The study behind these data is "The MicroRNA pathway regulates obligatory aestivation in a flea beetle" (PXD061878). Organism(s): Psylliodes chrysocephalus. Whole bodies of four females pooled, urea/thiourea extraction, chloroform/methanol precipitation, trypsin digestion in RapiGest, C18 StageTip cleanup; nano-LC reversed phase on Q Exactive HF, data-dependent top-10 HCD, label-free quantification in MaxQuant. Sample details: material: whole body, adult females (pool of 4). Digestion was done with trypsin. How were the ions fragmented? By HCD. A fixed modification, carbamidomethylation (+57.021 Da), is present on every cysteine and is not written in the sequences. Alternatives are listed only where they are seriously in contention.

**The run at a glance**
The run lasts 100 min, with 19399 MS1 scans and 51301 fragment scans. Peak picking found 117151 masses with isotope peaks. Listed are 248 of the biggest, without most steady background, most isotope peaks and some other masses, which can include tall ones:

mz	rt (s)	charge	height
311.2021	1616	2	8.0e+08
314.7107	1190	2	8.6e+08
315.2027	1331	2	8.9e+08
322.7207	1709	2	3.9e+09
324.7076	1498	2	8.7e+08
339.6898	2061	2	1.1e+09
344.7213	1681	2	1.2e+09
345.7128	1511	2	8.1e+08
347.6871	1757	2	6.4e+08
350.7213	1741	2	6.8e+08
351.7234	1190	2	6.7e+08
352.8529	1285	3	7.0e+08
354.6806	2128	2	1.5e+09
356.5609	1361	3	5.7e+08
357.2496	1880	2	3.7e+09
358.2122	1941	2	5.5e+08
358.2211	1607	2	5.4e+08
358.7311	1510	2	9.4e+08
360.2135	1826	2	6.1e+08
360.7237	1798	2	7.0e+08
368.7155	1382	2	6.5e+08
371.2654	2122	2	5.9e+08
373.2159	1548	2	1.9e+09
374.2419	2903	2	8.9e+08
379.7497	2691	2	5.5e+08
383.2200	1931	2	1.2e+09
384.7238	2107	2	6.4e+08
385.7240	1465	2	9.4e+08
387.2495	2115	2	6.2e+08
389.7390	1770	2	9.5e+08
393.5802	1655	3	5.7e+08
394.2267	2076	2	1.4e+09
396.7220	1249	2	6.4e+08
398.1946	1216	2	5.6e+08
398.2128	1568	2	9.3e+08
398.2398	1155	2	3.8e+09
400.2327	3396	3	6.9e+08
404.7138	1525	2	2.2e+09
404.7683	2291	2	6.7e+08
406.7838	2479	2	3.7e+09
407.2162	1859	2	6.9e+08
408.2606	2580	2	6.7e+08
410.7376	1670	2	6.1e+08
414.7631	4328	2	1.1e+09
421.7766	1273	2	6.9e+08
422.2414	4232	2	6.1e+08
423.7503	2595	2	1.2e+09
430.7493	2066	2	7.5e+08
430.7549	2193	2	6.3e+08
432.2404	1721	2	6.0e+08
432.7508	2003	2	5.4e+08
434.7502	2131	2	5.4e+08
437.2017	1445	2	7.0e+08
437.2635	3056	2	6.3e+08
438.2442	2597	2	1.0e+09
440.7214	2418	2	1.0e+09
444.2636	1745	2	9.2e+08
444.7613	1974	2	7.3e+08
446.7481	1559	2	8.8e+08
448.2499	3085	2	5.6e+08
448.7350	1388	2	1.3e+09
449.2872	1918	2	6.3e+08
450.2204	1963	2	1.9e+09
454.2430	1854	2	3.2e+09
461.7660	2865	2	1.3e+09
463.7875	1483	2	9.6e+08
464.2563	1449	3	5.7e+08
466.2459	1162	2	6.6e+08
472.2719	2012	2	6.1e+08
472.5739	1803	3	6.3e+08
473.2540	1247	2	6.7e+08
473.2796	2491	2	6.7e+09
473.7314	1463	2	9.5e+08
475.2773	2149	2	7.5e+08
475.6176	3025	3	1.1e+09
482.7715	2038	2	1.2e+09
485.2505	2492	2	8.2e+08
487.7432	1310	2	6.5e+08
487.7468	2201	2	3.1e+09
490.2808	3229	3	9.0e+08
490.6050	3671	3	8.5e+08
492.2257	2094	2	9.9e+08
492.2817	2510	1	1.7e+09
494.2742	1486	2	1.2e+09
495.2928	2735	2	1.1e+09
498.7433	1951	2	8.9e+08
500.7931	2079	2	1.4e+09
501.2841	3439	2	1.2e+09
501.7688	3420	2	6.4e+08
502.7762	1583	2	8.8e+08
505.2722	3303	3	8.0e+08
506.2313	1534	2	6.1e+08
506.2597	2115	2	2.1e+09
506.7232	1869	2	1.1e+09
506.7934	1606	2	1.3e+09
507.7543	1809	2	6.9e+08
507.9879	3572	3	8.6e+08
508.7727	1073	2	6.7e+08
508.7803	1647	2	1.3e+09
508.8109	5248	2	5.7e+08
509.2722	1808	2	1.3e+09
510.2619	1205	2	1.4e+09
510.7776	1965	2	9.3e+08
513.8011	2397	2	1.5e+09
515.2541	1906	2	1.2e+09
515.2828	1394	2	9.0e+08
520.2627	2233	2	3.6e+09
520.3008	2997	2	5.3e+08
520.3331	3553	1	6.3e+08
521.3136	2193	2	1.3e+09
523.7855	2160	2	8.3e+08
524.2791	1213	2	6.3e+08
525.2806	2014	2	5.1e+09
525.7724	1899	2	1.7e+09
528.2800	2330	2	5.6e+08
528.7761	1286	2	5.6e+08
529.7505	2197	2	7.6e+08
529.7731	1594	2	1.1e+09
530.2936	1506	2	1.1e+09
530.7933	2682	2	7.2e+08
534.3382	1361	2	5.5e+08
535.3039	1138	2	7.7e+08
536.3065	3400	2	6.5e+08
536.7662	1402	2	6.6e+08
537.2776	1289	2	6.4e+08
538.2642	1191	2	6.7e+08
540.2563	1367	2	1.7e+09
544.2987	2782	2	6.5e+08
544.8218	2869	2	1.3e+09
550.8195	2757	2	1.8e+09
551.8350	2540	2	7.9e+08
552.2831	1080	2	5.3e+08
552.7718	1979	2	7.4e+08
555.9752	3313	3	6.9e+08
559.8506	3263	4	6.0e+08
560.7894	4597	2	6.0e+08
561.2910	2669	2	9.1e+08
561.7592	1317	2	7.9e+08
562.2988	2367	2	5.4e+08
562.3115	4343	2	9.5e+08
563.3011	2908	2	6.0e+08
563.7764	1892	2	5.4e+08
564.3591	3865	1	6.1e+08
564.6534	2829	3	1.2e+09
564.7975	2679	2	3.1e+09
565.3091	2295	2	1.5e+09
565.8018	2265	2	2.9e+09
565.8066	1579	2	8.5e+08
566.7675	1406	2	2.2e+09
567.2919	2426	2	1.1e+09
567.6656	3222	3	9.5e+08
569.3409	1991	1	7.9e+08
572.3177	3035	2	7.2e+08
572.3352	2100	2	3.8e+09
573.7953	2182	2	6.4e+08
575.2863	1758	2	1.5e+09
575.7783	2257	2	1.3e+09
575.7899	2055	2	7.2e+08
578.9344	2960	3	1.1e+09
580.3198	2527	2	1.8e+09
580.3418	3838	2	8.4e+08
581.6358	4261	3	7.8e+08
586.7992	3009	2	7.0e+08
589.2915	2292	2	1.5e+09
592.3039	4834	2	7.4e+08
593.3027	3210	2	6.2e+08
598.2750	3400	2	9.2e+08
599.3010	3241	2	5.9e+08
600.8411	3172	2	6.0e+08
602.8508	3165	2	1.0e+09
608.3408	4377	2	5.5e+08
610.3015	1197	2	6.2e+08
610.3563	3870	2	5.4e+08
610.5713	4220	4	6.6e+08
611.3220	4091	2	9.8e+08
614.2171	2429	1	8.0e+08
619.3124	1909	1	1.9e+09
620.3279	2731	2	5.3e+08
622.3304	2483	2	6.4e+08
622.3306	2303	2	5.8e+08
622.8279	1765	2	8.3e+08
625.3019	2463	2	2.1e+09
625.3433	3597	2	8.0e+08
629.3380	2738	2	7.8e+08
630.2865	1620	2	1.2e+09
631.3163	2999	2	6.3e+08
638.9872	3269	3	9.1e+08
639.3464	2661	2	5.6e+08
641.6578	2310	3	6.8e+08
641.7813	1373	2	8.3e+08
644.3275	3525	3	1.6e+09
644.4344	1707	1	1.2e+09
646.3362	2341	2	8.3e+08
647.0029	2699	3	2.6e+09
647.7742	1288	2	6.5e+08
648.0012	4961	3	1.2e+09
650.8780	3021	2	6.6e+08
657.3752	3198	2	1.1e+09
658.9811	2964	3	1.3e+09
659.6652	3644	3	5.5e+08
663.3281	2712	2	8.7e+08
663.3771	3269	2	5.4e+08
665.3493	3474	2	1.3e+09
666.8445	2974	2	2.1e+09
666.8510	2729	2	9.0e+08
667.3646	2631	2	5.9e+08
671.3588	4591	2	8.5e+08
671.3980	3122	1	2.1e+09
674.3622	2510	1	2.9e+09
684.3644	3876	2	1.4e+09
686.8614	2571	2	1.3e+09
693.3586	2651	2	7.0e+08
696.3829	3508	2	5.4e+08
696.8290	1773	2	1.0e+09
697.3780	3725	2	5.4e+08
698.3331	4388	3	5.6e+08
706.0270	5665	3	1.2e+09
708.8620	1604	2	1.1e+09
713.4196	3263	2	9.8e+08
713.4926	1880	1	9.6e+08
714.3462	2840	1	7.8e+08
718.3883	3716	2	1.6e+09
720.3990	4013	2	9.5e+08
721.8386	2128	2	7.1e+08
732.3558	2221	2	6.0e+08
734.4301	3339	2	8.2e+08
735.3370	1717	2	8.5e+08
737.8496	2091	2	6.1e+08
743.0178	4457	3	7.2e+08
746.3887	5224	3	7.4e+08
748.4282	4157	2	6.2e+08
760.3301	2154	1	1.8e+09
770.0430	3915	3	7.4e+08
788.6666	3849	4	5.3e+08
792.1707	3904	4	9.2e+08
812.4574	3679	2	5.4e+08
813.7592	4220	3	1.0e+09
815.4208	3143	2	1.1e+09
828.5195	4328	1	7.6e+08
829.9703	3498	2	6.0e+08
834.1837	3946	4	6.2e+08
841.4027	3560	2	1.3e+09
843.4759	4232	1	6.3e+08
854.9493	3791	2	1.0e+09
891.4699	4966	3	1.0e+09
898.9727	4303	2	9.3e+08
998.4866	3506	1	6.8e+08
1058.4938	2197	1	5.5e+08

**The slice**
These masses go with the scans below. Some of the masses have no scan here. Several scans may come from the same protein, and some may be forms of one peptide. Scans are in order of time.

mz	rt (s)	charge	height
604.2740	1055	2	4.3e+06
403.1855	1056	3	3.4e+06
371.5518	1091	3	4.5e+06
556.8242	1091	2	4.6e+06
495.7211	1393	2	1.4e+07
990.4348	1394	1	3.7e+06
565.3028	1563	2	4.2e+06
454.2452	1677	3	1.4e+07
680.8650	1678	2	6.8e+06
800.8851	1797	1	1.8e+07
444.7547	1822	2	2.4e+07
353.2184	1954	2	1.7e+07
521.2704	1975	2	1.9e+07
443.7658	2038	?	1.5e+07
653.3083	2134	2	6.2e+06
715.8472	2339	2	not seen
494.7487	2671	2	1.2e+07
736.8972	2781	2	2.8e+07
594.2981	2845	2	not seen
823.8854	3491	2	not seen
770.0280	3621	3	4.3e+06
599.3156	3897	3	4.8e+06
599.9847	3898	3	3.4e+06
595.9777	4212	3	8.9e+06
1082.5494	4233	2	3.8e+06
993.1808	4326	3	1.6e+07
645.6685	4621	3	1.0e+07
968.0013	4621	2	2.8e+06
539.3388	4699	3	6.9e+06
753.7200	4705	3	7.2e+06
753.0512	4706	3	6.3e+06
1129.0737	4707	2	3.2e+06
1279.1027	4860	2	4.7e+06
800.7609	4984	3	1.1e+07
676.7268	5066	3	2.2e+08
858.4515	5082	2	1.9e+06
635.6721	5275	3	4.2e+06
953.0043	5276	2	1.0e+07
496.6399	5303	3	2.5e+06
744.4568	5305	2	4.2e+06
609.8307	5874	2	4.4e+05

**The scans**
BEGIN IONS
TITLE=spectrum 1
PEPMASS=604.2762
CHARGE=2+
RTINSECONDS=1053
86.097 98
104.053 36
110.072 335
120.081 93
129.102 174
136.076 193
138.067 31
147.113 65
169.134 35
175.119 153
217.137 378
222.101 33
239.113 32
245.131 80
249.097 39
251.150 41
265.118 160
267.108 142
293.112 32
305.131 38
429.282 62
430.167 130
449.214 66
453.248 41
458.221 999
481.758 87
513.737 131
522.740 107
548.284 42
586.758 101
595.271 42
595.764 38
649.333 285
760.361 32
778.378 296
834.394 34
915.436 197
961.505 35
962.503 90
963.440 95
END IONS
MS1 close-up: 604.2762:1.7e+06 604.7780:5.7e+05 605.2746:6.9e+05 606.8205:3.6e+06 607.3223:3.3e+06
Matched peaks:
y1 +R	175.12
y4 +EML	548.28
y5 +T	649.33
y6 +E	778.38
y7 +H	915.44
y7++	458.22
y8++ +E	522.74
b2 +YE	293.11
b3 +H	430.17
y6-H2O	760.36
y7-H2O++	449.21
y8-H2O++	513.74
a2	265.12
p-H2O++	595.27
p-NH3++	595.76
internal-ML-CO	217.14
internal-EH-CO	239.11
internal-ML	245.13
internal-EH-H2O	249.10
internal-EH	267.11
imm. L/I	86.10
imm. M	104.05
imm. H	110.07
imm. Y	136.08
Assignment: YEHETEMLR, 99%
From: Uncharacterized protein (PSYICH_LOCUS4319, A0A9P0GB91)

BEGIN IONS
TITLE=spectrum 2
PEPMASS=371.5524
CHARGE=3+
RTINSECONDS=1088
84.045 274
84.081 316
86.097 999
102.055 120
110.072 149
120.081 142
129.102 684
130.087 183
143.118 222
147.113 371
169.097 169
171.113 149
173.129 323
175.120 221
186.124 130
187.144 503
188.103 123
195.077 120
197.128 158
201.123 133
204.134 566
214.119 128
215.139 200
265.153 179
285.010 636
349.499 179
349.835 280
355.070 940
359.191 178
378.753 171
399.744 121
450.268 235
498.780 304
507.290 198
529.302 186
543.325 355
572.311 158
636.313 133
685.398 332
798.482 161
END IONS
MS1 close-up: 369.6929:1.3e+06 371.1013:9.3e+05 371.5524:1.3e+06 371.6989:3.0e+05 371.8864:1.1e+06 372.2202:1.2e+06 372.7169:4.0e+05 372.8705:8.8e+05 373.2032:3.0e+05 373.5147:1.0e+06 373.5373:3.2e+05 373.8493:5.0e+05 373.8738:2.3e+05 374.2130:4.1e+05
Matched peaks:
y1 +K	147.11
y2 +G	204.13
y5 +RPD	572.31
y6 +I	685.40
y7 +L	798.48
y7++	399.74
y8++ +T	450.27
y9++ +N	507.29
b2 +VN	214.12
y1-H2O	129.10
y1-NH3	130.09
y9-NH3++	498.78
a2	186.12
imm. K-NH3	84.08
imm. L/I	86.10
Assignment: VNTLIRPDGK, 99%
From: Large ribosomal subunit protein uL23 N-terminal domain-containing protein (PSYICH_LOCUS1606, A0A9P0CHV9)

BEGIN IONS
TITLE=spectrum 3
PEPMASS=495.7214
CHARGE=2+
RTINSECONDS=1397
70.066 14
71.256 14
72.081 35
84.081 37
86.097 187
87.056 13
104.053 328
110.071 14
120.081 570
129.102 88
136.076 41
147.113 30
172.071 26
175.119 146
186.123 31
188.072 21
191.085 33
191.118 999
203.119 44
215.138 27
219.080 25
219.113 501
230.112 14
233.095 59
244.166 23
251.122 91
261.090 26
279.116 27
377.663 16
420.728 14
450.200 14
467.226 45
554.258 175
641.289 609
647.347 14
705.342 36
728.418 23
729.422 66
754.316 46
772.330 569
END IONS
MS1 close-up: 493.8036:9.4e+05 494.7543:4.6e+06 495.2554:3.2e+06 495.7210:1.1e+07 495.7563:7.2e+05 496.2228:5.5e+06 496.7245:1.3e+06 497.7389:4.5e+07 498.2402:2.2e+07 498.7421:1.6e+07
Matched peaks:
y1 +R	175.12
y3 +YE	467.23
y4 +S	554.26
y5 +S	641.29
y6 +M	772.33
b2 +AF	219.11
y3-NH3	450.20
y6-H2O	754.32
y6-H2O++	377.66
a2	191.12
internal-MS-CO	191.09
internal-MS	219.08
internal-FM-CO	251.12
internal-FM	279.12
imm. M	104.05
imm. F	120.08
imm. Y	136.08
Assignment: AFMSSYER, 99%
From: Uncharacterized protein (PSYICH_LOCUS4319, A0A9P0GB91)

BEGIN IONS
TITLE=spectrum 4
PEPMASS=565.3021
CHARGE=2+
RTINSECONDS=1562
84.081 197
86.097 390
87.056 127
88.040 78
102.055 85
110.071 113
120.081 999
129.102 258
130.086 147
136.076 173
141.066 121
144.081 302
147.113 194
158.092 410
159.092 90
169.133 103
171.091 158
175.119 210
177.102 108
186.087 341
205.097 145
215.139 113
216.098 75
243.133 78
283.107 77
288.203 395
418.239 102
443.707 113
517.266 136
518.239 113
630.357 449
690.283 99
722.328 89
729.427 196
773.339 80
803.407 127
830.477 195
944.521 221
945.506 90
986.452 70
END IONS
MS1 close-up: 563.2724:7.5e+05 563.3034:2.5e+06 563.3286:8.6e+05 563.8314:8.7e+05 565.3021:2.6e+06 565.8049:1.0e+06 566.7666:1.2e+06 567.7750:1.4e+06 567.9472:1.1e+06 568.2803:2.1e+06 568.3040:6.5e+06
Matched peaks:
y1 +R	175.12
y2 +I	288.20
y5 +IND	630.36
y6 +V	729.43
y7 +T	830.48
y8 +N	944.52
b2 +NA	186.09
b3-NH3	283.11
a1	87.06
a2	158.09
internal-NT	216.10
imm. L/I	86.10
imm. D	88.04
Assignment: NANTVINDIR, 99%
From: Ornithine aminotransferase (PSYICH_LOCUS10401, A0A9P0CVX1)

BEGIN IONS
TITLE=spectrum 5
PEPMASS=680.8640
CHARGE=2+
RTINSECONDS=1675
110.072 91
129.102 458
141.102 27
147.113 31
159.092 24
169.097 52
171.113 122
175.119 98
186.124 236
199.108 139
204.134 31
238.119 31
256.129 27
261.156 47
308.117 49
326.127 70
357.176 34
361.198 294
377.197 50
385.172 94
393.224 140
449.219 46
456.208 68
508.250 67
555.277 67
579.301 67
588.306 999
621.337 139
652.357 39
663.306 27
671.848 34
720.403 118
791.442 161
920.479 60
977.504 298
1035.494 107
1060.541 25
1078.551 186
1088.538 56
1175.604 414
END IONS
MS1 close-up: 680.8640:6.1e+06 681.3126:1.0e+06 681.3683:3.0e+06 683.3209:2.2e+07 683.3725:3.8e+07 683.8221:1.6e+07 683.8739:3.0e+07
Matched peaks:
y1 +R	175.12
y3 +FA	393.22
y4 +D	508.25
y5 +I	621.34
y6 +V	720.40
y7 +A	791.44
y8 +E	920.48
y9 +G	977.50
y10 +T	1078.55
y11 +P	1175.60
y11++	588.31
y12++ +K	652.36
b2 +GK	186.12
y10-H2O	1060.54
y11-H2O++	579.30
b2-NH3	169.10
internal-AV	171.11
internal-PT	199.11
internal-PTG-H2O	238.12
internal-PTG	256.13
internal-GEAV	357.18
internal-PTGE	385.17
internal-PTGEA	456.21
internal-PTGEAV	555.28
Assignment: GKPTGEAVIDFAR, 99%
From: Uncharacterized protein (PSYICH_LOCUS4319, A0A9P0GB91)

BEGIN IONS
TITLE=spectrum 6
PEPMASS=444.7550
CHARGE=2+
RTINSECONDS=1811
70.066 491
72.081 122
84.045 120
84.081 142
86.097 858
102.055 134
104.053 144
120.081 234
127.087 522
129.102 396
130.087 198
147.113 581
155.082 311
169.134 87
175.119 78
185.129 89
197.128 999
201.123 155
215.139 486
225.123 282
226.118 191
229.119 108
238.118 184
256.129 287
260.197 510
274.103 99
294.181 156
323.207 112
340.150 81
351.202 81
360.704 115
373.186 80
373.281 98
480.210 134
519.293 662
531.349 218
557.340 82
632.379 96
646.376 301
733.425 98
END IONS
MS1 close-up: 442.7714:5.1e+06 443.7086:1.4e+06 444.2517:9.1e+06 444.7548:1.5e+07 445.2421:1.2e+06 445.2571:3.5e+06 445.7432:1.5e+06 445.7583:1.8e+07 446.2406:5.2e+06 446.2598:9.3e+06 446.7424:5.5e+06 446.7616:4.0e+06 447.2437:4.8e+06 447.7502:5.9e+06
Matched peaks:
y1 +K	147.11
y2 +L	260.20
y3 +I	373.28
y5 +GT	531.35
y6 +D	646.38
y1-H2O	129.10
y1-NH3	130.09
b2-H2O	225.12
b3-H2O	340.15
a1	102.06
a2	215.14
internal-DGT	274.10
imm. E-H2O	84.05
imm. K-NH3	84.08
imm. L/I	86.10
Assignment: ELDGTILK, 95%
From: Uncharacterized protein (PSYICH_LOCUS4319, A0A9P0GB91)

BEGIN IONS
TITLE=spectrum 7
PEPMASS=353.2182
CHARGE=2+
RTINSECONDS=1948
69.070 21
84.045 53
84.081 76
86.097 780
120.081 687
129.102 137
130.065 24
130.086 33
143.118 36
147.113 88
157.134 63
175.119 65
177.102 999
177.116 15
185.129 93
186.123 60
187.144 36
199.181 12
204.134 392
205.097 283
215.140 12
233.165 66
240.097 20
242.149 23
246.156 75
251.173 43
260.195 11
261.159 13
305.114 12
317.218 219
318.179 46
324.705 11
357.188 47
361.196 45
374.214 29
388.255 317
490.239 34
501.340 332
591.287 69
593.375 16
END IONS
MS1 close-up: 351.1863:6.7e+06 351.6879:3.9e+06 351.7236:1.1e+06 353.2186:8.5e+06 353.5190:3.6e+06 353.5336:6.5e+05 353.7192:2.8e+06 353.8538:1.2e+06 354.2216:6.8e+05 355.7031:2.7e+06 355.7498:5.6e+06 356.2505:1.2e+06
Matched peaks:
y1 +K	147.11
y2 +G	204.13
y3 +I	317.22
y4 +A	388.26
y5 +L	501.34
y5++	251.17
y6++ +F	324.71
b2 +GF	205.10
b3 +L	318.18
y1-H2O	129.10
y1-NH3	130.09
y2-H2O	186.12
a2	177.10
internal-LA-CO	157.13
internal-LA	185.13
internal-FL-CO	233.17
internal-AIG	242.15
internal-FL	261.16
imm. K-NH3	84.08
imm. L/I	86.10
imm. F	120.08
Assignment: GFLAIGK, 95%
From: glutathione transferase (PSYICH_LOCUS2082, A0A9P0G5E1)

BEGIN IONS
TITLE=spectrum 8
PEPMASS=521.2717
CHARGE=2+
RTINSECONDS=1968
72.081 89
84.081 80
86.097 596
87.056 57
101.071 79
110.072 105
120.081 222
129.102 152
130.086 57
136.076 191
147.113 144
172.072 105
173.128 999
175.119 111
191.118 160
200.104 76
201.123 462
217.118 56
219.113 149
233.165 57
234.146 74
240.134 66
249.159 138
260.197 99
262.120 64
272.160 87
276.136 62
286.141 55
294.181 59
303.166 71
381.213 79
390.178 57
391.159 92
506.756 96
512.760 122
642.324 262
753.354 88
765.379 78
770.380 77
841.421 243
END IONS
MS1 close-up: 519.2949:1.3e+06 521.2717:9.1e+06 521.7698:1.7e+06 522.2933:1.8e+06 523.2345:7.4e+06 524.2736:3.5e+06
Matched peaks:
y1 +K	147.11
y2 +S	234.15
y3 +F	381.21
y6 +GGF	642.32
y7 +Q	770.38
y8 +A	841.42
b2 +SL	201.12
b3 +A	272.16
y1-H2O	129.10
y1-NH3	130.09
y2-NH3	217.12
y7-NH3	753.35
a2	173.13
p-NH3++	512.76
internal-AQ	200.10
internal-GGF	262.12
internal-QGGF	390.18
imm. K-NH3	84.08
imm. L/I	86.10
imm. Q	101.07
imm. F	120.08
Assignment: SLAQGGFFSK, 99%
From: Uncharacterized protein (PSYICH_LOCUS4752, A0A9P0CTI7)

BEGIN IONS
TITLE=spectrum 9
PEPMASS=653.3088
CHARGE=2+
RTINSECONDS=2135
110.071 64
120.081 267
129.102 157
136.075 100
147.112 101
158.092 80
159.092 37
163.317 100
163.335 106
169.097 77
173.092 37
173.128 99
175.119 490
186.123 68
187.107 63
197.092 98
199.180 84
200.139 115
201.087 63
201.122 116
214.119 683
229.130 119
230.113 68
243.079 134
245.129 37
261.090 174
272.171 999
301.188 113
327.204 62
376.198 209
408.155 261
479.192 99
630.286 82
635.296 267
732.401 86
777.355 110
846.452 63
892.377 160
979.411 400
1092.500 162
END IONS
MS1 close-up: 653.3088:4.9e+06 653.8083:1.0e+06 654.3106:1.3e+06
Matched peaks:
y1 +R	175.12
y2 +P	272.17
y5 +END	630.29
y6 +F	777.36
y7 +D	892.38
y8 +S	979.41
y9 +I	1092.50
b2 +VN	214.12
b3 +I	327.20
y1-NH3	158.09
b2-NH3	197.09
a2	186.12
internal-IS-CO	173.13
internal-IS	201.12
imm. F	120.08
Assignment: VNISDFENDPR, 99%
From: RAP domain-containing protein (PSYICH_LOCUS3204, A0A9P0G4P3)

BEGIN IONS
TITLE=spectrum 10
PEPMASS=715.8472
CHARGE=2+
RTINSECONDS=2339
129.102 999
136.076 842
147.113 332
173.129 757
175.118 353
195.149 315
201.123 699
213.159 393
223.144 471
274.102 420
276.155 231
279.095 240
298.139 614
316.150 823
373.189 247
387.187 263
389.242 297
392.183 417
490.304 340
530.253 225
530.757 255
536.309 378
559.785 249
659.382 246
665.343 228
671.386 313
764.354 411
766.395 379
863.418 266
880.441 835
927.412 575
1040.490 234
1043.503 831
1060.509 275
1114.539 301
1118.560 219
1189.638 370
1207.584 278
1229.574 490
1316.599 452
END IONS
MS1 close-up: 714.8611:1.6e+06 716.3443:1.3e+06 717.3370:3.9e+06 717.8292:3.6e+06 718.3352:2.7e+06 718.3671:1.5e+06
Matched peaks:
y1 +K	147.11
y2 +E	276.16
y3 +L	389.24
y4 +F	536.31
y6 +TE	766.40
y7 +N	880.44
y8 +Y	1043.50
y9 +A	1114.54
y10 +D	1229.57
y11 +S	1316.60
b2 +LS	201.12
b3 +D	316.15
b4 +A	387.19
y1-H2O	129.10
y7-NH3	863.42
b3-H2O	298.14
a2	173.13
internal-SDA	274.10
imm. Y	136.08
Assignment: LSDAYNTEFLEK with an M+1 precursor, 99%
From: MYND-type domain-containing protein (PSYICH_LOCUS11649, A0A9P0D441)

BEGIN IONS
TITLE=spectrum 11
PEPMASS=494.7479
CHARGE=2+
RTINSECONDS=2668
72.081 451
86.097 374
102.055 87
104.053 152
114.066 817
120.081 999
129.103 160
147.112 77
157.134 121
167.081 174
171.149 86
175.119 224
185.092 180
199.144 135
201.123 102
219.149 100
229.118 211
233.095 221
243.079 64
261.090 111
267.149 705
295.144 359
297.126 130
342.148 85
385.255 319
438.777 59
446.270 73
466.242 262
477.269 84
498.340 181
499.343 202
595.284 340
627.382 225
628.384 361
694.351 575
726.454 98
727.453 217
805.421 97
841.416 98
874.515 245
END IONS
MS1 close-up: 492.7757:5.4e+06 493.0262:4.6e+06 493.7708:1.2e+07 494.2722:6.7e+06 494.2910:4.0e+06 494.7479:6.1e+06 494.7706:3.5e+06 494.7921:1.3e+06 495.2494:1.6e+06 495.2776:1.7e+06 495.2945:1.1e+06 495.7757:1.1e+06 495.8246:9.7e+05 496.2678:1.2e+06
Matched peaks:
y1 +R	175.12
y4 +GFS	466.24
y5 +E	595.28
y6 +V	694.35
y7 +F	841.42
b2 +FF	295.14
a2	267.15
internal-VE-CO	201.12
internal-VE	229.12
imm. V	72.08
imm. E	102.06
imm. F	120.08
Assignment: FFVEGFSR, 99%
From: Calpain catalytic domain-containing protein (PSYICH_LOCUS6210, A0A9P0CW65)

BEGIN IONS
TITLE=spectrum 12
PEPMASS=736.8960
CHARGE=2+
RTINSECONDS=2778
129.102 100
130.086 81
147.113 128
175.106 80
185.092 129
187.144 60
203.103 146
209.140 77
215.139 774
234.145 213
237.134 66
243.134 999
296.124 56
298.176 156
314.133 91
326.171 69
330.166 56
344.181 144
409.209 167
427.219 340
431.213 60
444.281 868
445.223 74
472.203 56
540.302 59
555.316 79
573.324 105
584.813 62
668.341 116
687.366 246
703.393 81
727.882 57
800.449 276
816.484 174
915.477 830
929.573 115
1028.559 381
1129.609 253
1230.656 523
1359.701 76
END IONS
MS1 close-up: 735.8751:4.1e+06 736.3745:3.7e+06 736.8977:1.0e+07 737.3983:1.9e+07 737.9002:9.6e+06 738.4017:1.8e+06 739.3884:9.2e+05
Matched peaks:
y1 +K	147.11
y2 +S	234.15
y4 +PL	444.28
y5 +E	573.32
y6 +N	687.37
y7 +L	800.45
y8 +D	915.48
y9 +I	1028.56
y10 +T	1129.61
y11 +T	1230.66
y12 +E	1359.70
b2 +IE	243.13
b3 +T	344.18
y1-H2O	129.10
y1-NH3	130.09
y5-H2O	555.32
b3-H2O	326.17
b4-H2O	427.22
b5-H2O	540.30
a2	215.14
internal-TT-CO	175.11
internal-TT-H2O	185.09
internal-TT	203.10
internal-PLS	298.18
internal-TID	330.17
internal-TTID	431.21
internal-DLNE	472.20
Assignment: IETTIDLNEPLSK, 99%
From: Serpin domain-containing protein (PSYICH_LOCUS9422, A0A9P0D215)

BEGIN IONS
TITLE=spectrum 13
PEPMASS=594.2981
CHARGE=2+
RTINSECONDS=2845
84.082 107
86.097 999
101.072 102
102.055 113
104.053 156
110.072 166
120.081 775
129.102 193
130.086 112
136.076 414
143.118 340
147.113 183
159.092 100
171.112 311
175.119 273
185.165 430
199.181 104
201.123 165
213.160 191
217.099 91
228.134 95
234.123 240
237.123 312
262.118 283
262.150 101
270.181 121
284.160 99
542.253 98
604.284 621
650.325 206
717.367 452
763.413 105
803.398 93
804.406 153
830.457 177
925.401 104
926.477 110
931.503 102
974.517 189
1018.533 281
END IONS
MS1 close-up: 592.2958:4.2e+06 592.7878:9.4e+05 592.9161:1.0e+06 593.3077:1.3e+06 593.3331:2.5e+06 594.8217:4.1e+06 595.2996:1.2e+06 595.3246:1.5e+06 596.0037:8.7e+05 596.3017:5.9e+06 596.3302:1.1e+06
Matched peaks:
y1 +R	175.12
y6	650.33
y7 +L	763.41
y8 +Y	926.48
b2 +FN	262.12
a2	234.12
imm. L/I	86.10
imm. F	120.08
imm. Y	136.08
Assignment: FNYLSSFGPR, 55%; alternatively something unlisted, 45%
From: DE-cadherin (PSYICH_LOCUS4514, A0A9P0GA18), if the peptide is right

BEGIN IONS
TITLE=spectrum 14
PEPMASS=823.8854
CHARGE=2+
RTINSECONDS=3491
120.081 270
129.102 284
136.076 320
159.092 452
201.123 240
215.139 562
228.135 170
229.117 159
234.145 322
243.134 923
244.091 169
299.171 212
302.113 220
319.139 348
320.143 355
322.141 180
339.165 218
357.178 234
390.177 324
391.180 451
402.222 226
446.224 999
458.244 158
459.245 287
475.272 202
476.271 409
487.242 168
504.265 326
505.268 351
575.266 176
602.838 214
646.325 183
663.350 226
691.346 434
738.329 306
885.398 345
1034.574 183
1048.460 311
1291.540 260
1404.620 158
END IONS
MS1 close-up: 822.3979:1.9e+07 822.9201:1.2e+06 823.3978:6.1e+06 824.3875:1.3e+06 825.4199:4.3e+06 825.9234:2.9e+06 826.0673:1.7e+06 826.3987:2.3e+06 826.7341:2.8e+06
Matched peaks:
y2 +SK	234.15
y4 +PD	446.22
y5 +E	575.27
y6 +Y	738.33
y7 +F	885.40
y8 +Y	1048.46
y10 +DQ	1291.54
y11 +I	1404.62
b2 +LE	243.13
y1-H2O	129.10
a2	215.14
internal-ID-CO	201.12
internal-ID	229.12
internal-DQ	244.09
internal-IDQ	357.18
imm. F	120.08
imm. Y	136.08
Assignment: LEIDQYFYEPDSK, 99%
From: glutathione transferase (PSYICH_LOCUS2082, A0A9P0G5E1)

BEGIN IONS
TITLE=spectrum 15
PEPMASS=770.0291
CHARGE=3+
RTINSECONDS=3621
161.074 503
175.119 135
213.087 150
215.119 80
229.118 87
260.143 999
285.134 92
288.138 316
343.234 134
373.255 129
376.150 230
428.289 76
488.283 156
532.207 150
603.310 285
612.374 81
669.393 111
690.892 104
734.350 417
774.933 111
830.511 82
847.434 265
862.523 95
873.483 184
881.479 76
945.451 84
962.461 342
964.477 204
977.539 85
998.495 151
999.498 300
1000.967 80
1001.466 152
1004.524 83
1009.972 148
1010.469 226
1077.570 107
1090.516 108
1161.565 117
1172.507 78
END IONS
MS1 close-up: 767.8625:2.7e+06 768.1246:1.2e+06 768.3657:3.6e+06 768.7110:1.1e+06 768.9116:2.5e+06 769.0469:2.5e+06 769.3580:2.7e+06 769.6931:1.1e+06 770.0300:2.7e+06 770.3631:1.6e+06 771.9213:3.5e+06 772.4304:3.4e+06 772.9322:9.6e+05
Matched peaks: -
Assignment: no peptide assigned

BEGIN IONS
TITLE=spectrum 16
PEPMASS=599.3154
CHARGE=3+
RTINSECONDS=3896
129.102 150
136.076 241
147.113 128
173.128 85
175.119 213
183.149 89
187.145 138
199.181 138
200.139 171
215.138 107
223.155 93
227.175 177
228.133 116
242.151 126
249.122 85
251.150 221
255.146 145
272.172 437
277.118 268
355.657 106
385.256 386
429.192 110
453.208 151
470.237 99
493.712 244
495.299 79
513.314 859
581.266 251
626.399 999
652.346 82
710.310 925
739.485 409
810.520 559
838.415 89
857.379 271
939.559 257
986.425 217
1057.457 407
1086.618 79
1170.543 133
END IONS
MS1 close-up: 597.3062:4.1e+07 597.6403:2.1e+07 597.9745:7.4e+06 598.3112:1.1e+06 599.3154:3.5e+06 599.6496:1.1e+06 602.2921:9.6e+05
Matched peaks:
y1 +R	175.12
y2 +P	272.17
y3 +L	385.26
y4 +Q	513.31
y5 +L	626.40
y6 +L	739.49
y7 +A	810.52
y8 +E	939.56
b2 +HL	251.15
b4 +SD	453.21
b5 +Q	581.27
b6 +E	710.31
b6++	355.66
b7 +F	857.38
b7++	429.19
b8 +E	986.43
b8++	493.71
b9 +A	1057.46
b10 +L	1170.54
y2-NH3	255.15
a2	223.16
internal-LL-CO	199.18
internal-LL	227.18
internal-LQ	242.15
internal-EF-CO	249.12
internal-EF	277.12
Assignment: HLSDQEFEALLQLPR, 99%
From: Uncharacterized protein (PSYICH_LOCUS4752, A0A9P0CTI7)

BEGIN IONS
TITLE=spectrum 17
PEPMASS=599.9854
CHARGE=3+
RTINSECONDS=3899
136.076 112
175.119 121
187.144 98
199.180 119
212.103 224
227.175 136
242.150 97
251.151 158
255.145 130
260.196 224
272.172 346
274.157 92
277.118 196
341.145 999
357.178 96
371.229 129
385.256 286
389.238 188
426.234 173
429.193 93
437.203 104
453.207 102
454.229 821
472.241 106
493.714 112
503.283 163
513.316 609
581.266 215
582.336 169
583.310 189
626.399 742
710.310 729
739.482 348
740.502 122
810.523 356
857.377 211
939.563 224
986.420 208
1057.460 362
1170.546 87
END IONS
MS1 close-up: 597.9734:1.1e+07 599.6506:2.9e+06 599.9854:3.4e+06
Matched peaks:
y1 +R	175.12
y2 +P	272.17
y3 +L	385.26
y4 +Q	513.32
y5 +L	626.40
y6 +L	739.48
y7 +A	810.52
y8 +E	939.56
b2 +HL	251.15
b4 +SD	453.21
b5 +Q	581.27
b6 +E	710.31
b7 +F	857.38
b7++	429.19
b8 +E	986.42
b8++	493.71
b9 +A	1057.46
b10 +L	1170.55
y2-NH3	255.15
internal-LL-CO	199.18
internal-LL	227.18
internal-LQ	242.15
internal-EF	277.12
Assignment: HLSDQEFEALLQLPR with an M+2 precursor, 99%
From: Uncharacterized protein (PSYICH_LOCUS4752, A0A9P0CTI7)

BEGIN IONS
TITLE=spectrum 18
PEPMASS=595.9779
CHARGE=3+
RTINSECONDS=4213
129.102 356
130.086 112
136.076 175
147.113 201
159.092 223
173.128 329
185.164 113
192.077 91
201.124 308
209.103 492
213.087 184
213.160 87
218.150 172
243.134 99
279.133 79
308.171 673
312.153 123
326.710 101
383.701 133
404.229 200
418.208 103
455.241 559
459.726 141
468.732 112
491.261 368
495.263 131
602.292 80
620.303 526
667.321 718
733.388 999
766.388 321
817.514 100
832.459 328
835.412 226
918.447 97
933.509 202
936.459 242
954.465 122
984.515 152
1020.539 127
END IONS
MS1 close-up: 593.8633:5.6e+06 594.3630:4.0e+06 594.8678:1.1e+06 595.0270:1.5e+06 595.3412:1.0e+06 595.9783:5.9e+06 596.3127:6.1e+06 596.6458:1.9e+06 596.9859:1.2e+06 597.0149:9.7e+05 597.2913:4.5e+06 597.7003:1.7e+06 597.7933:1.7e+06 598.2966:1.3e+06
Matched peaks:
y1 +K	147.11
y2 +A	218.15
y3 +W	404.23
y4 +S	491.26
y5 +E	620.30
y6 +L	733.39
y7 +V	832.46
y8 +T	933.51
y9 +S	1020.54
b2 +AH	209.10
b3 +V	308.17
b4 +F	455.24
b6 +PD	667.32
b7 +V	766.39
b7++	383.70
b9 +ST	954.47
y1-H2O	129.10
y1-NH3	130.09
y2-NH3	201.12
y5-H2O	602.29
b8-H2O	835.41
b8-H2O++	418.21
b9-H2O	936.46
b9-H2O++	468.73
internal-VL-CO	185.16
internal-PD	213.09
internal-VL	213.16
internal-LE	243.13
internal-PDV	312.15
imm. W	159.09
Assignment: AHVFPDVSTVLESWAK, 75%; alternatively something unlisted, 25%

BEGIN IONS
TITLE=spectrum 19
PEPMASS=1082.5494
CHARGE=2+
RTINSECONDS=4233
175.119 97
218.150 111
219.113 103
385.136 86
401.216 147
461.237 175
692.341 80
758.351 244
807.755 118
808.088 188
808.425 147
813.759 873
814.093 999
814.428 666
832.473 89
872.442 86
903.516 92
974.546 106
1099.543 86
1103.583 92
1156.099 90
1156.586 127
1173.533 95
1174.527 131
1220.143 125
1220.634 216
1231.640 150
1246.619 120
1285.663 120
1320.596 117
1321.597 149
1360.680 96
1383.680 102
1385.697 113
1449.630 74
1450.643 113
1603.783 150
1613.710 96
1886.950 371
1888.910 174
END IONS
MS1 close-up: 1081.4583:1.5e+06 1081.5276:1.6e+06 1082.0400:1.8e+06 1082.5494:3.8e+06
Matched peaks:
y1 +R	175.12
y8	832.47
y9 +A	903.52
y10 +A	974.55
y11 +E	1103.58
y13 +GA	1231.64
y14 +E	1360.68
y16 +NE	1603.78
b2 +AF	219.11
b4 +IE	461.24
Assignment: AFIEVNEEGAEAAAATGMLIR with an M+1 precursor, 90%
From: Serpin domain-containing protein (PSYICH_LOCUS9422, A0A9P0D215)

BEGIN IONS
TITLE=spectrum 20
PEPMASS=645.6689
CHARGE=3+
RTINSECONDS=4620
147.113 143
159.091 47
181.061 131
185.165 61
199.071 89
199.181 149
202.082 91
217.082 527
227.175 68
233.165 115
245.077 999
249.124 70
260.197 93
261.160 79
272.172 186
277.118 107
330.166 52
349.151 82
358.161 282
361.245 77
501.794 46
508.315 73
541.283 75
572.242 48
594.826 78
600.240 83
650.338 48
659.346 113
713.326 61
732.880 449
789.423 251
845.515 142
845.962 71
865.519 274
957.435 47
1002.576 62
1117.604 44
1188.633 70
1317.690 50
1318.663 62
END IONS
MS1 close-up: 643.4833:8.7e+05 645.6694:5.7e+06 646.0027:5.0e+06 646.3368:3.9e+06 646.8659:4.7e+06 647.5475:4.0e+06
Matched peaks:
y1 +K	147.11
y2 +L	260.20
y3 +T	361.25
y4 +F	508.32
y7 +PFI	865.52
y8 +H	1002.58
y8++	501.79
y9 +D	1117.60
y10 +A	1188.63
y10++	594.83
y11 +E	1317.69
y11++	659.35
y12++ +F	732.88
y13++ +I	789.42
y14++ +I	845.96
b2 +DE	245.08
b3 +I	358.16
y11-H2O++	650.34
a2	217.08
a3	330.17
internal-II-CO	199.18
internal-II	227.18
internal-IF-CO	233.17
internal-FT	249.12
internal-IF	261.16
internal-FE	277.12
Assignment: DEIIFEADHPFIFTLK, 99%
From: Serpin domain-containing protein (PSYICH_LOCUS9422, A0A9P0D215)

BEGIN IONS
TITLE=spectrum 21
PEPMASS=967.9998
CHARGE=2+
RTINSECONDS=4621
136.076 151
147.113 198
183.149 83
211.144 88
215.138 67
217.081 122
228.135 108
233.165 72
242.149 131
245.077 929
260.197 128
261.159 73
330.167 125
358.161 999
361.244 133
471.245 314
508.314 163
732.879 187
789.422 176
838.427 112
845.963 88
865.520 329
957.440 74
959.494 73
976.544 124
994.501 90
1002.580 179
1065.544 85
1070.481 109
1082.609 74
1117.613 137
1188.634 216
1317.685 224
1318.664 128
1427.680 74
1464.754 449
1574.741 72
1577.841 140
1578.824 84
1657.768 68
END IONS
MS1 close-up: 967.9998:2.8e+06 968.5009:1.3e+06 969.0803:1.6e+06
The same neutral mass as scan 20, in a different charge state and at about the same time. Shared peaks include that scan's y7, y8, y9, y10, y11, y12++, y13++ and y14++.
Matched peaks:
y1 +K	147.11
y2 +L	260.20
y3 +T	361.24
y4 +F	508.31
y7 +PFI	865.52
y8 +H	1002.58
y9 +D	1117.61
y10 +A	1188.63
y11 +E	1317.69
y12 +F	1464.75
y12++	732.88
y13 +I	1577.84
y13++	789.42
y14++ +I	845.96
b2 +DE	245.08
b3 +I	358.16
b4 +I	471.25
b9	1070.48
b12 +PFI	1427.68
b13 +F	1574.74
a2	217.08
a3	330.17
p-NH3++	959.49
internal-TL	215.14
internal-IF-CO	233.17
internal-IF	261.16
Assignment: DEIIFEADHPFIFTLK, 99%
From: Serpin domain-containing protein (PSYICH_LOCUS9422, A0A9P0D215)

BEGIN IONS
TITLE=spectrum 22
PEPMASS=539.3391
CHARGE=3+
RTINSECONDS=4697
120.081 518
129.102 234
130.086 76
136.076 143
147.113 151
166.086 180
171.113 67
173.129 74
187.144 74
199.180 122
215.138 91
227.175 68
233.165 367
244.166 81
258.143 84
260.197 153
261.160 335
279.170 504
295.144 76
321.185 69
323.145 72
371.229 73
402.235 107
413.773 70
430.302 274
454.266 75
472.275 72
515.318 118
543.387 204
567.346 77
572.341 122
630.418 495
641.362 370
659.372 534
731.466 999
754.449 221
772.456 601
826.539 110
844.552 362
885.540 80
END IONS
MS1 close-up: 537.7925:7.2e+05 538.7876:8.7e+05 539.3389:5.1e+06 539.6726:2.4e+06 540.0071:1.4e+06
Matched peaks:
y1 +K	147.11
y2 +L	260.20
y3++ +L	187.14
y4 +G	430.30
y5 +L	543.39
y6 +S	630.42
y7 +T	731.47
y8 +L	844.55
b4	402.24
b5 +I	515.32
b6 +G	572.34
b7 +S	659.37
b8 +I	772.46
b9 +L	885.54
y1-H2O	129.10
y1-NH3	130.09
y8-H2O	826.54
y8-H2O++	413.77
b7-H2O	641.36
b7-H2O++	321.19
b8-H2O	754.45
internal-IG	171.11
internal-IL-CO	199.18
internal-LT	215.14
internal-IL	227.18
internal-IGS	258.14
internal-IGSI	371.23
Assignment: KSSVIGSILTSLGLLK, 99%
From: RAP domain-containing protein (PSYICH_LOCUS3204, A0A9P0G4P3)

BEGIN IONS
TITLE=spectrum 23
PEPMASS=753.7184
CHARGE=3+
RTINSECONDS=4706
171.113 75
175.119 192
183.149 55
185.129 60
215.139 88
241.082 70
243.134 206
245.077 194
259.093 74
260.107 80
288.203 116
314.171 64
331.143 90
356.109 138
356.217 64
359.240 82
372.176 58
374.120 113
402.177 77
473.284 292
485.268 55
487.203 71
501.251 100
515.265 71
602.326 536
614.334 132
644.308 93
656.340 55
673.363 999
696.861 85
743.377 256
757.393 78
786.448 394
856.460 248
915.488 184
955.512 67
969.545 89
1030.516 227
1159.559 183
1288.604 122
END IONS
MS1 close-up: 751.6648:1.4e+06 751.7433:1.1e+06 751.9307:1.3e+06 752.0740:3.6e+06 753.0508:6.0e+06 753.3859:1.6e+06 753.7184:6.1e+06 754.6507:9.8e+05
Matched peaks:
y1 +R	175.12
y2 +L	288.20
y3 +A	359.24
y4 +N	473.28
y5 +E	602.33
y6 +A	673.36
y7 +L	786.45
y8 +E	915.49
y9 +D	1030.52
y10 +E	1159.56
y11 +E	1288.60
b2 +VA	171.11
b5 +MQA	501.25
b6 +L	614.33
b7 +E	743.38
b8 +I	856.46
b9 +L	969.55
y6-NH3	656.34
internal-AL	185.13
internal-LE-CO	215.14
internal-EE-H2O	241.08
internal-LE	243.13
internal-ED	245.08
internal-EE	259.09
internal-MQ	260.11
internal-ALE	314.17
internal-AMQ	331.14
internal-EED-H2O	356.11
internal-LEI	356.22
internal-LEE	372.18
internal-EED	374.12
internal-AMQA	402.18
internal-LEED	487.20
Assignment: VAMQALEILEEDELAENALR with an M+2 precursor, 99%
From: Ornithine aminotransferase (PSYICH_LOCUS10401, A0A9P0CVX1)

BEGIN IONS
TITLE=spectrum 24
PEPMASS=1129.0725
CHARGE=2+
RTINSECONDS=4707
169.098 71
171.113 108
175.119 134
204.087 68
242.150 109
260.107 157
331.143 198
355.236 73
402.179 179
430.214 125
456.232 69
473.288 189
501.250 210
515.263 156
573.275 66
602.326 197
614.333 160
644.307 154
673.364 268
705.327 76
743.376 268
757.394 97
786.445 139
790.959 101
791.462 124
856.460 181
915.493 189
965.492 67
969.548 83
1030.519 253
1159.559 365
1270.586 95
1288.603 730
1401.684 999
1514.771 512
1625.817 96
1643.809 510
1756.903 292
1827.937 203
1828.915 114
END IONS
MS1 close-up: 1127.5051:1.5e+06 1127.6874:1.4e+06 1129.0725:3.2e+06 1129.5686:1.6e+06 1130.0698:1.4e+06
Matched peaks:
y1 +R	175.12
y4 +NAL	473.29
y5 +E	602.33
y6 +A	673.36
y7 +L	786.45
y8 +E	915.49
y9 +D	1030.52
y10 +E	1159.56
y11 +E	1288.60
y12 +L	1401.68
y13 +I	1514.77
y14 +E	1643.81
y15 +L	1756.90
y16 +A	1827.94
b2 +VA	171.11
b4 +MQ	430.21
b5 +A	501.25
b6 +L	614.33
b7 +E	743.38
b8 +I	856.46
b9 +L	969.55
y11-H2O	1270.59
y14-H2O	1625.82
internal-MQ	260.11
internal-AMQ	331.14
internal-AMQA	402.18
Assignment: VAMQALEILEEDELAENALR, 99%
From: Ornithine aminotransferase (PSYICH_LOCUS10401, A0A9P0CVX1)

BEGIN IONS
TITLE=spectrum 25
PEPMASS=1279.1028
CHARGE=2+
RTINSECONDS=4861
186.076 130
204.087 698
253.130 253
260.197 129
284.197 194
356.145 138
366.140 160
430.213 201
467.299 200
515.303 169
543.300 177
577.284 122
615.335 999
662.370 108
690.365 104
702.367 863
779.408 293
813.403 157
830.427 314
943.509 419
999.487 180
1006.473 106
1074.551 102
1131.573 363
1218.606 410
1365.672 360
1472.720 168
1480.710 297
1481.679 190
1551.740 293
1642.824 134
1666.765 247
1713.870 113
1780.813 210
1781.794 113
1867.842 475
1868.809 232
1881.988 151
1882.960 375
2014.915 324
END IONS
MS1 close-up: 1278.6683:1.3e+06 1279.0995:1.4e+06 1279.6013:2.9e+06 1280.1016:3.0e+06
Matched peaks:
y2 +LK	260.20
y5 +PEE	615.34
y6 +S	702.37
y7 +Q	830.43
y8 +L	943.51
y9 +M	1074.55
y10 +G	1131.57
y11 +S	1218.61
y12 +F	1365.67
y13 +D	1480.71
y14 +A	1551.74
y15 +D	1666.77
y16 +N	1780.81
y17 +S	1867.84
y18 +F	2014.92
b3 +LGL	284.20
b6 +AGM	543.30
b7 +F	690.37
b10 +SND	1006.47
y7-NH3	813.40
a6	515.30
a7	662.37
internal-PEE	356.15
internal-GMLQ	430.21
Assignment: LGLAGMFSNDADFSGMLQSPEELK, 99%
From: Serpin domain-containing protein (PSYICH_LOCUS9422, A0A9P0D215)

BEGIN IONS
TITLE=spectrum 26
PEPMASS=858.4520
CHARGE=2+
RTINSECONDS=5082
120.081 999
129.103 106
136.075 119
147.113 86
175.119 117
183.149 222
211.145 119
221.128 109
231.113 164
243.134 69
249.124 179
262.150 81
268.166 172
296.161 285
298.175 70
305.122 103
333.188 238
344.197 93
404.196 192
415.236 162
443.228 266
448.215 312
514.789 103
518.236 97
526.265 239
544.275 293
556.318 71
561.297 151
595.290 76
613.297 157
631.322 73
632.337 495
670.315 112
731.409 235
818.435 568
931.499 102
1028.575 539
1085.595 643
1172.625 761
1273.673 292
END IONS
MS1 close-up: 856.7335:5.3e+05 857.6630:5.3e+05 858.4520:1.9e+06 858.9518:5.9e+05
Matched peaks:
y1 +R	175.12
y2 +S	262.15
y3 +A	333.19
y4 +D	448.22
y5 +I	561.30
y6 +A	632.34
y7 +V	731.41
y8 +S	818.44
y10 +PI	1028.58
y10++	514.79
y11 +G	1085.60
y12 +S	1172.63
y13 +T	1273.67
b3 +[Gln->pyro-Glu]-QAI	296.16
b4 +F	443.23
b5 +T	544.28
b5-H2O	526.27
b6-H2O	613.30
b7-H2O	670.32
a3	268.17
a4	415.24
internal-PI-CO	183.15
internal-PI	211.15
internal-FT-CO	221.13
internal-FT-H2O	231.11
internal-FT	249.12
internal-PIS	298.18
imm. F	120.08
Assignment: [Gln->pyro-Glu]-QAIFTSGPISVAIDASR, 99%
From: Digestive cysteine proteinase 1 (PSYICH_LOCUS10579, A0A9P0D2I4)

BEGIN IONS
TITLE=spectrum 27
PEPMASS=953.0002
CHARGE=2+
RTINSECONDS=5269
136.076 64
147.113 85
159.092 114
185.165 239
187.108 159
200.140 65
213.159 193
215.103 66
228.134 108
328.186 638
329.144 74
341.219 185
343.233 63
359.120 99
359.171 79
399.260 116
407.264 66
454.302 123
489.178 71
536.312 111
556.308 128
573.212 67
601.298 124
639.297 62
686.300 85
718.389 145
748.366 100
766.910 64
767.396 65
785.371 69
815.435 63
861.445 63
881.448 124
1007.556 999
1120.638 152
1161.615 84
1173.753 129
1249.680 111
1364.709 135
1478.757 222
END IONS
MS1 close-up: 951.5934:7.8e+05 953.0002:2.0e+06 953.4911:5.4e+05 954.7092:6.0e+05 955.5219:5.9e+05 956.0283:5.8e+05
Matched peaks:
y1 +K	147.11
y3 +FL	407.26
y4 +E	536.31
y8	1007.56
y9 +I	1120.64
y10 +E	1249.68
y11 +D	1364.71
y12 +N	1478.76
b2 +VL	213.16
b3 +D	328.19
b7	785.37
b6-NH3	639.30
a2	185.17
internal-DV-CO	187.11
internal-DV	215.10
internal-DVN	329.14
internal-NDE	359.12
internal-PNF	359.17
internal-PNFLE	601.30
internal-PNFLEF	748.37
Assignment: VLDVNDEIPNFLEFLK, 99%
From: DE-cadherin (PSYICH_LOCUS4514, A0A9P0GA18)

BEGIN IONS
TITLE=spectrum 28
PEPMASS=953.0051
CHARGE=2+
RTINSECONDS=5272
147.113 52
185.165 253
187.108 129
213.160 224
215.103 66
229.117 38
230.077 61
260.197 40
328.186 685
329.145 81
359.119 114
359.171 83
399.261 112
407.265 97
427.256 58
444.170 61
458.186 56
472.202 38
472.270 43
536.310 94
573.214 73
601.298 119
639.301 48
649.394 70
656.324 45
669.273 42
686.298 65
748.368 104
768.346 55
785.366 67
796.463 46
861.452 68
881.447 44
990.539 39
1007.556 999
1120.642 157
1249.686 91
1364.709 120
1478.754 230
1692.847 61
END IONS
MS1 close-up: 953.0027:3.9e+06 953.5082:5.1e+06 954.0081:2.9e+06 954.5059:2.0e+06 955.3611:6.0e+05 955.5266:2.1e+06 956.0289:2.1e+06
Same precursor as scan 27 and at about the same time. The peaks in common include scan 27's y1, y3, y4, y8, y9, y10, y11 and y12.
Matched peaks:
y1 +K	147.11
y2 +L	260.20
y3 +F	407.27
y4 +E	536.31
y5 +L	649.39
y6 +F	796.46
y8 +PN	1007.56
y9 +I	1120.64
y10 +E	1249.69
y11 +D	1364.71
y12 +N	1478.75
y14 +DV	1692.85
b2 +VL	213.16
b3 +D	328.19
b4 +V	427.26
b6 +ND	656.32
b7 +E	785.37
b6-NH3	639.30
b7-NH3	768.35
a2	185.17
a4	399.26
internal-DV-CO	187.11
internal-DV	215.10
internal-LD	229.12
internal-ND	230.08
internal-DVN	329.15
internal-NDE	359.12
internal-PNF	359.17
internal-DVND	444.17
internal-VNDE	458.19
internal-NDEI	472.20
internal-PNFLE	601.30
internal-PNFLEF	748.37
Assignment: VLDVNDEIPNFLEFLK, 99%
From: DE-cadherin (PSYICH_LOCUS4514, A0A9P0GA18)

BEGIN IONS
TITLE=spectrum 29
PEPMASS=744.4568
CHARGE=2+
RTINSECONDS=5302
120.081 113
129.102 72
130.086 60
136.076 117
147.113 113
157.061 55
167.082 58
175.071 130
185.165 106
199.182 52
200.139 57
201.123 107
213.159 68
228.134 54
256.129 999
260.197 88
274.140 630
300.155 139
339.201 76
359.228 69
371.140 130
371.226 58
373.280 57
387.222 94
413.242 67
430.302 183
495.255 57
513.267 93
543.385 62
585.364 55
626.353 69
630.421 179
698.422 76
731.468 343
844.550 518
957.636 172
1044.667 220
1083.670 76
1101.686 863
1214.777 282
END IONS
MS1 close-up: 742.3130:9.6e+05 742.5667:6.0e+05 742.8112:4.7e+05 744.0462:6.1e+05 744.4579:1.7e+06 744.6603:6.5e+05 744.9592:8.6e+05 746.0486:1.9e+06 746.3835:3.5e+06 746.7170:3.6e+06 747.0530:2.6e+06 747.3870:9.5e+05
Against scan 22, this peptide measures about 128.10 Da lighter. Recurring here: that scan's y1, y2, y4, y5, y6, y7 and y8. Shifted by that mass: scan 22's b4 to 274.14 (b3 here), b5 to 387.22 (b4 here).
Matched peaks:
y1 +K	147.11
y2 +L	260.20
y3 +L	373.28
y4 +G	430.30
y5 +L	543.39
y6 +S	630.42
y7 +T	731.47
y8 +L	844.55
y9 +I	957.64
y10 +S	1044.67
y11 +G	1101.69
y12 +I	1214.78
b2 +SS	175.07
b3 +V	274.14
b4 +I	387.22
y1-H2O	129.10
y1-NH3	130.09
y11-H2O	1083.67
b2-H2O	157.06
b3-H2O	256.13
b6-H2O	513.27
b7-H2O	626.35
a4	359.23
internal-VI-CO	185.17
internal-SI	201.12
internal-VI	213.16
internal-IGSI	371.23
Assignment: SSVIGSILTSLGLLK, 99%
From: RAP domain-containing protein (PSYICH_LOCUS3204, A0A9P0G4P3)

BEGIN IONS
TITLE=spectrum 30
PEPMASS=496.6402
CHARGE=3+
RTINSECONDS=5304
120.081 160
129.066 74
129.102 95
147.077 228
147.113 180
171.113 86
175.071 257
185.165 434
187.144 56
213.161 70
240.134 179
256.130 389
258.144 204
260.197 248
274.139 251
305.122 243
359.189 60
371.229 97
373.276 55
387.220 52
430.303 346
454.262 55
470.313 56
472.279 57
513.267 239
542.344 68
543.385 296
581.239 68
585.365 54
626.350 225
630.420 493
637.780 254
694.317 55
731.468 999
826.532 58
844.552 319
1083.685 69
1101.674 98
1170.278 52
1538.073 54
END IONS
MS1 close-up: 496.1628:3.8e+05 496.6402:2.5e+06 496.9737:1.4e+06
Same neutral mass as scan 29, in a different charge state and at about the same time. Shared peaks include scan 29's y2, y3, y4, y5, y6, y7, y8 and y11.
Matched peaks:
y1 +K	147.11
y2 +L	260.20
y3 +L	373.28
y3++	187.14
y4 +G	430.30
y5 +L	543.39
y6 +S	630.42
y7 +T	731.47
y8 +L	844.55
y11 +GSI	1101.67
b2 +SS	175.07
b3 +V	274.14
b4 +I	387.22
y1-H2O	129.10
y8-H2O	826.53
y9-H2O++	470.31
y11-H2O	1083.69
y11-H2O++	542.34
b3-H2O	256.13
b6-H2O	513.27
b7-H2O	626.35
a2	147.08
internal-IG	171.11
internal-VI-CO	185.17
internal-VI	213.16
internal-IGS-H2O	240.13
internal-IGS	258.14
internal-TSLG	359.19
internal-IGSI	371.23
Assignment: SSVIGSILTSLGLLK, 99%
From: RAP domain-containing protein (PSYICH_LOCUS3204, A0A9P0G4P3)

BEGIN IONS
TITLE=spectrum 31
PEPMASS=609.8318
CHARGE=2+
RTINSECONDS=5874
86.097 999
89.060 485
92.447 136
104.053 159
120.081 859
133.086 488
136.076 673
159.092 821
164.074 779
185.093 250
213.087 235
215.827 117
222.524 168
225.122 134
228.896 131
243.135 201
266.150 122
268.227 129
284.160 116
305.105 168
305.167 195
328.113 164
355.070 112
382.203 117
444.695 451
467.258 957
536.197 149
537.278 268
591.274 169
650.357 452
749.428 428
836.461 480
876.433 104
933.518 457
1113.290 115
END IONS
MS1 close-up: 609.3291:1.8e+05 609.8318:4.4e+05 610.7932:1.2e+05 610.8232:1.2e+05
Matched peaks: -
Assignment: no confident match

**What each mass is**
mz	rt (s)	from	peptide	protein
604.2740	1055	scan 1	YEHETEMLR	Uncharacterized protein (A0A9P0GB91)
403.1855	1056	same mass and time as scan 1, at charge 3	YEHETEMLR	Uncharacterized protein (A0A9P0GB91)
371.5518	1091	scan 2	VNTLIRPDGK	Large ribosomal subunit protein uL23 N-terminal domain-containing protein (A0A9P0CHV9)
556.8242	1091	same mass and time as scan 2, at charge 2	VNTLIRPDGK	Large ribosomal subunit protein uL23 N-terminal domain-containing protein (A0A9P0CHV9)
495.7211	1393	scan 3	AFMSSYER	Uncharacterized protein (A0A9P0GB91)
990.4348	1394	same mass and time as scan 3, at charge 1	AFMSSYER	Uncharacterized protein (A0A9P0GB91)
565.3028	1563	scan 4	NANTVINDIR	Ornithine aminotransferase (A0A9P0CVX1)
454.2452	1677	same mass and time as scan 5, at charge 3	GKPTGEAVIDFAR	Uncharacterized protein (A0A9P0GB91)
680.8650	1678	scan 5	GKPTGEAVIDFAR	Uncharacterized protein (A0A9P0GB91)
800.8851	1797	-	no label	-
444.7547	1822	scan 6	ELDGTILK	Uncharacterized protein (A0A9P0GB91)
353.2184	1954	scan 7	GFLAIGK	glutathione transferase (A0A9P0G5E1)
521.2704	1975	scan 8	SLAQGGFFSK	Uncharacterized protein (A0A9P0CTI7)
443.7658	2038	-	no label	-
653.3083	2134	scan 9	VNISDFENDPR	RAP domain-containing protein (A0A9P0G4P3)
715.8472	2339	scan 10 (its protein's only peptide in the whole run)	LSDAYNTEFLEK with an M+1 precursor	MYND-type domain-containing protein (A0A9P0D441) (rests on one peptide)
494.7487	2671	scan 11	FFVEGFSR	Calpain catalytic domain-containing protein (A0A9P0CW65)
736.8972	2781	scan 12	IETTIDLNEPLSK	Serpin domain-containing protein (A0A9P0D215)
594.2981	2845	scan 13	FNYLSSFGPR (uncertain)	DE-cadherin (A0A9P0GA18), if the peptide is right
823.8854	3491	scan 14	LEIDQYFYEPDSK	glutathione transferase (A0A9P0G5E1)
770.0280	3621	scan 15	no label	-
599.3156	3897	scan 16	HLSDQEFEALLQLPR	Uncharacterized protein (A0A9P0CTI7)
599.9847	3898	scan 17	HLSDQEFEALLQLPR with an M+2 precursor	Uncharacterized protein (A0A9P0CTI7)
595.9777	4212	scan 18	AHVFPDVSTVLESWAK (uncertain)	-
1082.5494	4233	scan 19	AFIEVNEEGAEAAAATGMLIR with an M+1 precursor	Serpin domain-containing protein (A0A9P0D215)
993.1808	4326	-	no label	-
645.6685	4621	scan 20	DEIIFEADHPFIFTLK	Serpin domain-containing protein (A0A9P0D215)
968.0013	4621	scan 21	DEIIFEADHPFIFTLK	Serpin domain-containing protein (A0A9P0D215)
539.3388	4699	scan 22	KSSVIGSILTSLGLLK	RAP domain-containing protein (A0A9P0G4P3)
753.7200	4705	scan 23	VAMQALEILEEDELAENALR with an M+2 precursor	Ornithine aminotransferase (A0A9P0CVX1)
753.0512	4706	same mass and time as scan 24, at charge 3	VAMQALEILEEDELAENALR	Ornithine aminotransferase (A0A9P0CVX1)
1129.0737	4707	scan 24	VAMQALEILEEDELAENALR	Ornithine aminotransferase (A0A9P0CVX1)
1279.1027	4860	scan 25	LGLAGMFSNDADFSGMLQSPEELK	Serpin domain-containing protein (A0A9P0D215)
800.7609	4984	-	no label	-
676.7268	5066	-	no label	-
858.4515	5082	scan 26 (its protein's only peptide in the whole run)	[Gln->pyro-Glu]-QAIFTSGPISVAIDASR	Digestive cysteine proteinase 1 (A0A9P0D2I4) (rests on one peptide)
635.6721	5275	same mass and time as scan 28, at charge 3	VLDVNDEIPNFLEFLK	DE-cadherin (A0A9P0GA18)
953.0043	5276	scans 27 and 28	VLDVNDEIPNFLEFLK	DE-cadherin (A0A9P0GA18)
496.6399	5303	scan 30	SSVIGSILTSLGLLK	RAP domain-containing protein (A0A9P0G4P3)
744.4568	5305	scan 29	SSVIGSILTSLGLLK	RAP domain-containing protein (A0A9P0G4P3)
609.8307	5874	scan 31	no label	-

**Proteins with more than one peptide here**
- Scans 1, 3, 5 and 6: 4 peptides of Uncharacterized protein (PSYICH_LOCUS4319, A0A9P0GB91). These scans cover residues 499-506, 556-568, 677-685 and 789-796 of its 836 residues.
- Scans 4, 23 and 24: 2 peptides of Ornithine aminotransferase (PSYICH_LOCUS10401, A0A9P0CVX1). These scans cover residues 136-155 and 170-179 of its 250 residues.
- Scans 7 and 14: 2 peptides of glutathione transferase (PSYICH_LOCUS2082, A0A9P0G5E1). These scans cover residues 121-133 and 163-169 of its 224 residues.
- Scans 8, 16 and 17: 2 peptides of Uncharacterized protein (PSYICH_LOCUS4752, A0A9P0CTI7). These scans cover residues 38-47 and 727-741 of its 762 residues.
- Scans 9, 22, 29 and 30: 3 peptides of RAP domain-containing protein (PSYICH_LOCUS3204, A0A9P0G4P3). These scans cover residues 131-141 and 264-279 of its 547 residues.
- Scans 12, 19, 20, 21 and 25: 4 peptides of Serpin domain-containing protein (PSYICH_LOCUS9422, A0A9P0D215). These scans cover residues 335-371, 379-399 and 409-424 of its 449 residues.